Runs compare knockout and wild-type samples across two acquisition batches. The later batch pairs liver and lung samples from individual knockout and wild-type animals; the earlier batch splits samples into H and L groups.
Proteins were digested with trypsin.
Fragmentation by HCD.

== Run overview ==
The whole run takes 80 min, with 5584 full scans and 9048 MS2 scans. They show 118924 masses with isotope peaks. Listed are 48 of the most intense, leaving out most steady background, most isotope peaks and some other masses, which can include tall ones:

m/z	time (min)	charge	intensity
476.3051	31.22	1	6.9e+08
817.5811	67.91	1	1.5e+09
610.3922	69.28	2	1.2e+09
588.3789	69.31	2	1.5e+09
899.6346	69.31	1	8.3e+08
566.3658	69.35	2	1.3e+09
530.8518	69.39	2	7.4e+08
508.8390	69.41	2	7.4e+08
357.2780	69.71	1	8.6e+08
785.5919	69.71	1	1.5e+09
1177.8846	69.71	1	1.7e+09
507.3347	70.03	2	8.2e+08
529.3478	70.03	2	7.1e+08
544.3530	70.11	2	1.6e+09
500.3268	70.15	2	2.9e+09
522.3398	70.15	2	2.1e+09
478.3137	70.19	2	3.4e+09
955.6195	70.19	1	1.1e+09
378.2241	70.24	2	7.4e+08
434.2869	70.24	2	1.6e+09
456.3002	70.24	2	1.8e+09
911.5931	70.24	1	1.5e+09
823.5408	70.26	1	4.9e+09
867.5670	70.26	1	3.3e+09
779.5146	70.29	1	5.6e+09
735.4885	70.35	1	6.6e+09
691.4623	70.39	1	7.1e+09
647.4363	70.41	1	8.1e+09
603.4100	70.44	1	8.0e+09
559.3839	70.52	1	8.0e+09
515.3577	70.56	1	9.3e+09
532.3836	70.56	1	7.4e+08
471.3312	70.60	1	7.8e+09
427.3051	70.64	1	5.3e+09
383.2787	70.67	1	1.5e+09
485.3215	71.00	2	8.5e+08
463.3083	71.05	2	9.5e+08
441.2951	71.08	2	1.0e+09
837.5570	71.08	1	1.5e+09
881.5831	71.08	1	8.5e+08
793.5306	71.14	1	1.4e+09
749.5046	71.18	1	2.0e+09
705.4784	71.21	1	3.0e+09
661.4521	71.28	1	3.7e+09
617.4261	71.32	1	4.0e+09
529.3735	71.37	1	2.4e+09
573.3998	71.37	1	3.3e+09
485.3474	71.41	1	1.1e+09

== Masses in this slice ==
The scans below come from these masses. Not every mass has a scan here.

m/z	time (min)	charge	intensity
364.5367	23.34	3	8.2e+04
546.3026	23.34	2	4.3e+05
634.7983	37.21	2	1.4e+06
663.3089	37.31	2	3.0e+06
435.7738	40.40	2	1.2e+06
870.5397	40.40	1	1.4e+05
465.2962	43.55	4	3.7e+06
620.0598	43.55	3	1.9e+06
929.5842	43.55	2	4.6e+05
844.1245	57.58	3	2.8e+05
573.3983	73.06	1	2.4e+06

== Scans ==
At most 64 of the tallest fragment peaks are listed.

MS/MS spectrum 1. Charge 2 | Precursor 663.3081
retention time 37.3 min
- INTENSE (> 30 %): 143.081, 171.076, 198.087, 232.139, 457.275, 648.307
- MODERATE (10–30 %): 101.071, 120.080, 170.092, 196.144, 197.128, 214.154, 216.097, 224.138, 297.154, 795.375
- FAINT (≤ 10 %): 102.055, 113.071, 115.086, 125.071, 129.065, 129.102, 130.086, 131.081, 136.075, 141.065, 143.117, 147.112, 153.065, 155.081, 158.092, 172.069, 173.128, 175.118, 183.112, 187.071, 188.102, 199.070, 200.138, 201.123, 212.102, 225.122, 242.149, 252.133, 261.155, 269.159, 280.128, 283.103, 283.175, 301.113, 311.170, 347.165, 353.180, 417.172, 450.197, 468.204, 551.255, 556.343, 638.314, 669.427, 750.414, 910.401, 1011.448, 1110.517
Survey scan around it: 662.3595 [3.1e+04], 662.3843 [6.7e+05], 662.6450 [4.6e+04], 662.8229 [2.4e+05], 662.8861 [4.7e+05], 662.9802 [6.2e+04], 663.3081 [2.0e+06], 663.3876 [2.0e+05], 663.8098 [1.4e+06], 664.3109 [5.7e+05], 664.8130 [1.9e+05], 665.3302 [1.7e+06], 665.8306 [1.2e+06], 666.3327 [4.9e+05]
Assignment: [Carbamidomethyl]-GTVTDFPGFDGR, moderate, 70% / anything else, very weak, 30%
Annotation: {"175.118": "y1 +R", "232.139": "y2 +G", "347.165": "y3 +D", "551.255": "y5 +GF", "648.307": "y6 +P", "795.375": "y7 +F", "910.401": "y8 +D", "1011.448": "y9 +T", "1110.517": "y10 +V", "216.097": "b2 +[Carbamidomethyl]-GT", "158.092": "y1-NH3", "198.087": "b2-H2O", "297.154": "b3-H2O", "188.102": "a2", "155.081": "int. PG", "173.128": "int. TV-CO", "183.112": "int. TV-H2O", "201.123": "int. TV", "417.172": "int. DFPG", "120.080": "imm. F"}

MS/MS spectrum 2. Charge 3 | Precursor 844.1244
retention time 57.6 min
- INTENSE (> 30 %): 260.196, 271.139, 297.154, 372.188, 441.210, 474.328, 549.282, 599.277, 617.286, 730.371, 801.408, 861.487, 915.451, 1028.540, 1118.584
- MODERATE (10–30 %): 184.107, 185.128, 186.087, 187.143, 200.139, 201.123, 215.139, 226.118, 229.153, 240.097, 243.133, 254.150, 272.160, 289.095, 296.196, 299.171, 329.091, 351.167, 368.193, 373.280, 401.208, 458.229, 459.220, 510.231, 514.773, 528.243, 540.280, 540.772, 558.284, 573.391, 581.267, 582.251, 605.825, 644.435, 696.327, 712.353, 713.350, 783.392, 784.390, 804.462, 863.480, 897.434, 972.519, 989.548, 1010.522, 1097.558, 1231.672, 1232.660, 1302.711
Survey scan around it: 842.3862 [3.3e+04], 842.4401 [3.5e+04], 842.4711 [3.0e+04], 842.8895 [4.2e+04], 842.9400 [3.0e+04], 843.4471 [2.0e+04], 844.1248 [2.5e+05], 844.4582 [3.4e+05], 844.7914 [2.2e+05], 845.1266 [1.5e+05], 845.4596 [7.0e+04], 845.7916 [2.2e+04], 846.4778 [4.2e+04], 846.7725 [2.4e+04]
Assignment: [Carbamidomethyl]-VNTSSALANISLALEQGC[Carbamidomethyl]AVTLLK, moderate, 75% / anything else, very weak, 25%
Annotation: {"260.196": "y2 +LK", "373.280": "y3 +L", "187.143": "y3^2", "474.328": "y4 +T", "573.391": "y5 +V", "644.435": "y6 +A", "804.462": "y7 +C[Carbamidomethyl]", "861.487": "y8 +G", "989.548": "y9 +Q", "1118.584": "y10 +E", "1231.672": "y11 +L", "1302.711": "y12 +A", "271.139": "b2 +[Carbamidomethyl]-VN", "372.188": "b3 +T", "459.220": "b4 +S", "617.286": "b6 +SA", "730.371": "b7 +L", "801.408": "b8 +A", "915.451": "b9 +N", "1028.540": "b10 +I", "229.153": "y4-NH3^2", "972.519": "y9-NH3", "441.210": "b4-H2O", "528.243": "b5-H2O", "599.277": "b6-H2O", "712.353": "b7-H2O", "713.350": "b7-NH3", "783.392": "b8-H2O", "784.390": "b8-NH3", "897.434": "b9-H2O", "1010.522": "b10-H2O", "1097.558": "b11-H2O", "185.128": "int. AL", "186.087": "int. AN", "201.123": "int. IS", "215.139": "int. TL", "243.133": "int. LE", "254.150": "int. SAL-H2O", "272.160": "int. SAL", "289.095": "int. GC[Carbamidomethyl]A", "299.171": "int. LAN"}

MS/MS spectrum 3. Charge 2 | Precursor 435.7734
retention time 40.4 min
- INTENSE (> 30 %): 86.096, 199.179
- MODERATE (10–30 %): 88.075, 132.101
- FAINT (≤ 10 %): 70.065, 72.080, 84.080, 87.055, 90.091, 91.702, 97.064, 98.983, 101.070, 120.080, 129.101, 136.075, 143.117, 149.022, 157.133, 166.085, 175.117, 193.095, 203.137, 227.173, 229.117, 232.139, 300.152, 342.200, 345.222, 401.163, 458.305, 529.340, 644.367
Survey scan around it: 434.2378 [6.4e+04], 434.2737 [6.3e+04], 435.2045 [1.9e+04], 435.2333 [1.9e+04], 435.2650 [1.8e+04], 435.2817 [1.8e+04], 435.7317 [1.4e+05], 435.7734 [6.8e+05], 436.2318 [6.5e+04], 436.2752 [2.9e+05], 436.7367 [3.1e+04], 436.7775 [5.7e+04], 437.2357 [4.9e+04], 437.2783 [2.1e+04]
Assignment: LLDALLGR, strong, 90%
Annotation: {"175.117": "y1 +R", "232.139": "y2 +G", "345.222": "y3 +L", "458.305": "y4 +L", "529.340": "y5 +A", "644.367": "y6 +D", "227.173": "b2 +LL", "342.200": "b3 +D", "199.179": "a2", "229.117": "int. LD", "300.152": "int. LDA", "86.096": "imm. L/I"}

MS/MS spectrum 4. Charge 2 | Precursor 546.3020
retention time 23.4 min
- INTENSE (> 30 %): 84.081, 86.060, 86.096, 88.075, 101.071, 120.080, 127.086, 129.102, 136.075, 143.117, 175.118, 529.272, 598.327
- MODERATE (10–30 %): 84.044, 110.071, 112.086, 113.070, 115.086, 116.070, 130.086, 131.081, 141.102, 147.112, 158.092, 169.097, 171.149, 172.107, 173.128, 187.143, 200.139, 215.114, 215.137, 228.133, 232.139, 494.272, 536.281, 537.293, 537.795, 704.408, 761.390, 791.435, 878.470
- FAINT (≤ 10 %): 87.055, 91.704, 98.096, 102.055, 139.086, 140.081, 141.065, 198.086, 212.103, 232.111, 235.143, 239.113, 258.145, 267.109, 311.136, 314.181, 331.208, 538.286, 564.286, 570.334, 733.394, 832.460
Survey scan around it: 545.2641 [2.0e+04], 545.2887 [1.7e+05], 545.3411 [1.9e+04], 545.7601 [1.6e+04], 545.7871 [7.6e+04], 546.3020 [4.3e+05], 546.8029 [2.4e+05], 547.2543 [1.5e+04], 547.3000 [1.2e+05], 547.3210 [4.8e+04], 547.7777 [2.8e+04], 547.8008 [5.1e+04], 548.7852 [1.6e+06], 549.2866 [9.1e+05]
Assignment: [Carbamidomethyl]-RSSPIYVGR, strong, 85% / anything else, very weak, 15%
Annotation: {"175.118": "y1 +R", "232.139": "y2 +G", "331.208": "y3 +V", "494.272": "y4 +Y", "704.408": "y6 +PI", "791.435": "y7 +S", "878.470": "y8 +S", "598.327": "b5", "761.390": "b6 +Y", "158.092": "y1-NH3", "215.114": "y2-NH3", "314.181": "y3-NH3", "570.334": "a5", "733.394": "a6", "537.293": "prec-H2O^2", "537.795": "prec-NH3^2", "86.096": "imm. L/I", "112.086": "imm. R-NH3", "136.075": "imm. Y"}

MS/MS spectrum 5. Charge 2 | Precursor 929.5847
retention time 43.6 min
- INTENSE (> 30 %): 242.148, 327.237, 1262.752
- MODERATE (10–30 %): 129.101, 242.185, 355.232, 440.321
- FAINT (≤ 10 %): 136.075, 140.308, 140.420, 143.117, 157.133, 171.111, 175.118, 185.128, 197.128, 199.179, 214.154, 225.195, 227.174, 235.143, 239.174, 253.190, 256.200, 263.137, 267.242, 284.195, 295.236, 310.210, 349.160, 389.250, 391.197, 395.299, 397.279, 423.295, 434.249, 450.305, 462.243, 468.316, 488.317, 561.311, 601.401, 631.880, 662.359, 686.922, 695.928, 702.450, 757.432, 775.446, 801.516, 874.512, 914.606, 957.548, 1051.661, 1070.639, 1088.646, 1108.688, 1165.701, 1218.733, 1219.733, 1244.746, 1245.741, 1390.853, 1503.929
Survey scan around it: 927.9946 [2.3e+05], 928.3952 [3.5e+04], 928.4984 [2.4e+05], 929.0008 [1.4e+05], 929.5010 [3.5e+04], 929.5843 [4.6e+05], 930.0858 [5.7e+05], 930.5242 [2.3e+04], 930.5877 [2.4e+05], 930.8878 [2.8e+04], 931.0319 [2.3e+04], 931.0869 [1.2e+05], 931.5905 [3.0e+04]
Assignment: LAGLLKPGGHLVTLVTLR, very strong, 99%
Annotation: {"175.118": "y1 +R", "389.250": "y3 +TL", "488.317": "y4 +V", "601.401": "y5 +L", "702.450": "y6 +T", "801.516": "y7 +V", "914.606": "y8 +L", "1051.661": "y9 +H", "1108.688": "y10 +G", "1165.701": "y11 +G", "1262.752": "y12 +P", "631.880": "y12^2", "1390.853": "y13 +K", "695.928": "y13^2", "1503.929": "y14 +L", "185.128": "b2 +LA", "242.148": "b3 +G", "355.232": "b4 +L", "468.316": "b5 +L", "1244.746": "y12-H2O", "686.922": "y13-H2O^2", "450.305": "b5-H2O", "157.133": "a2", "214.154": "a3", "327.237": "a4", "440.321": "a5", "143.117": "int. GL-CO", "171.111": "int. GL", "199.179": "int. LL-CO", "227.174": "int. LL", "242.185": "int. LK", "284.195": "int. GLL", "349.160": "int. PGGH", "462.243": "int. PGGHL", "561.311": "int. PGGHLV"}

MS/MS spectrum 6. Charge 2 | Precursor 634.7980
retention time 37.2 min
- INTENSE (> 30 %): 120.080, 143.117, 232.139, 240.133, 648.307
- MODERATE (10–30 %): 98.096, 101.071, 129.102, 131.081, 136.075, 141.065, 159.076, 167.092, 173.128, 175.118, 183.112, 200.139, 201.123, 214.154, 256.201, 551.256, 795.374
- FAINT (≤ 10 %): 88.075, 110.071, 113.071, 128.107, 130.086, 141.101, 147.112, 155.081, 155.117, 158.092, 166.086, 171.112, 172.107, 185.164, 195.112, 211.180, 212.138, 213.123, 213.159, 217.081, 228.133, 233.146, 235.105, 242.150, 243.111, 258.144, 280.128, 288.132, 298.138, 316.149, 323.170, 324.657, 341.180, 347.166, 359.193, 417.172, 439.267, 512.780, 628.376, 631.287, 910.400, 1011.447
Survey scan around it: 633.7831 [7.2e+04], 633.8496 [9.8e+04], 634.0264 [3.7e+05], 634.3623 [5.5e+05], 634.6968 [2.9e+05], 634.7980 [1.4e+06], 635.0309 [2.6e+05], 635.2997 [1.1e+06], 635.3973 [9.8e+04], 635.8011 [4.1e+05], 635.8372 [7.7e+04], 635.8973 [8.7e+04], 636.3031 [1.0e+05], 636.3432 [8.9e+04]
Assignment: GTVTDFPGFDGR, very strong, 99%
Annotation: {"175.118": "y1 +R", "232.139": "y2 +G", "347.166": "y3 +D", "551.256": "y5 +GF", "648.307": "y6 +P", "324.657": "y6^2", "795.374": "y7 +F", "910.400": "y8 +D", "1011.447": "y9 +T", "159.076": "b2 +GT", "258.144": "b3 +V", "359.193": "b4 +T", "158.092": "y1-NH3", "631.287": "y6-NH3", "141.065": "b2-H2O", "240.133": "b3-H2O", "341.180": "b4-H2O", "131.081": "a2", "155.081": "int. PG", "173.128": "int. TV-CO", "183.112": "int. TV-H2O", "201.123": "int. TV", "217.081": "int. TD", "298.138": "int. VTD-H2O", "316.149": "int. VTD", "417.172": "int. DFPG", "120.080": "imm. F"}

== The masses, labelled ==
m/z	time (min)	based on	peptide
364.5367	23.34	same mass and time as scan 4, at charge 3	[Carbamidomethyl]-RSSPIYVGR
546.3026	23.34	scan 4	[Carbamidomethyl]-RSSPIYVGR
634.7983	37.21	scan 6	GTVTDFPGFDGR
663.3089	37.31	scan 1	[Carbamidomethyl]-GTVTDFPGFDGR (uncertain)
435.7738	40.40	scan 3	LLDALLGR
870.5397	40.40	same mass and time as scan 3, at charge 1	LLDALLGR
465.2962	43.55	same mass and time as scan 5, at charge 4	LAGLLKPGGHLVTLVTLR
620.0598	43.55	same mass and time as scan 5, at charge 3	LAGLLKPGGHLVTLVTLR
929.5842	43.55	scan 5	LAGLLKPGGHLVTLVTLR
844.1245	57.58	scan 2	[Carbamidomethyl]-VNTSSALANISLALEQGC[Carbamidomethyl]AVTLLK (uncertain)
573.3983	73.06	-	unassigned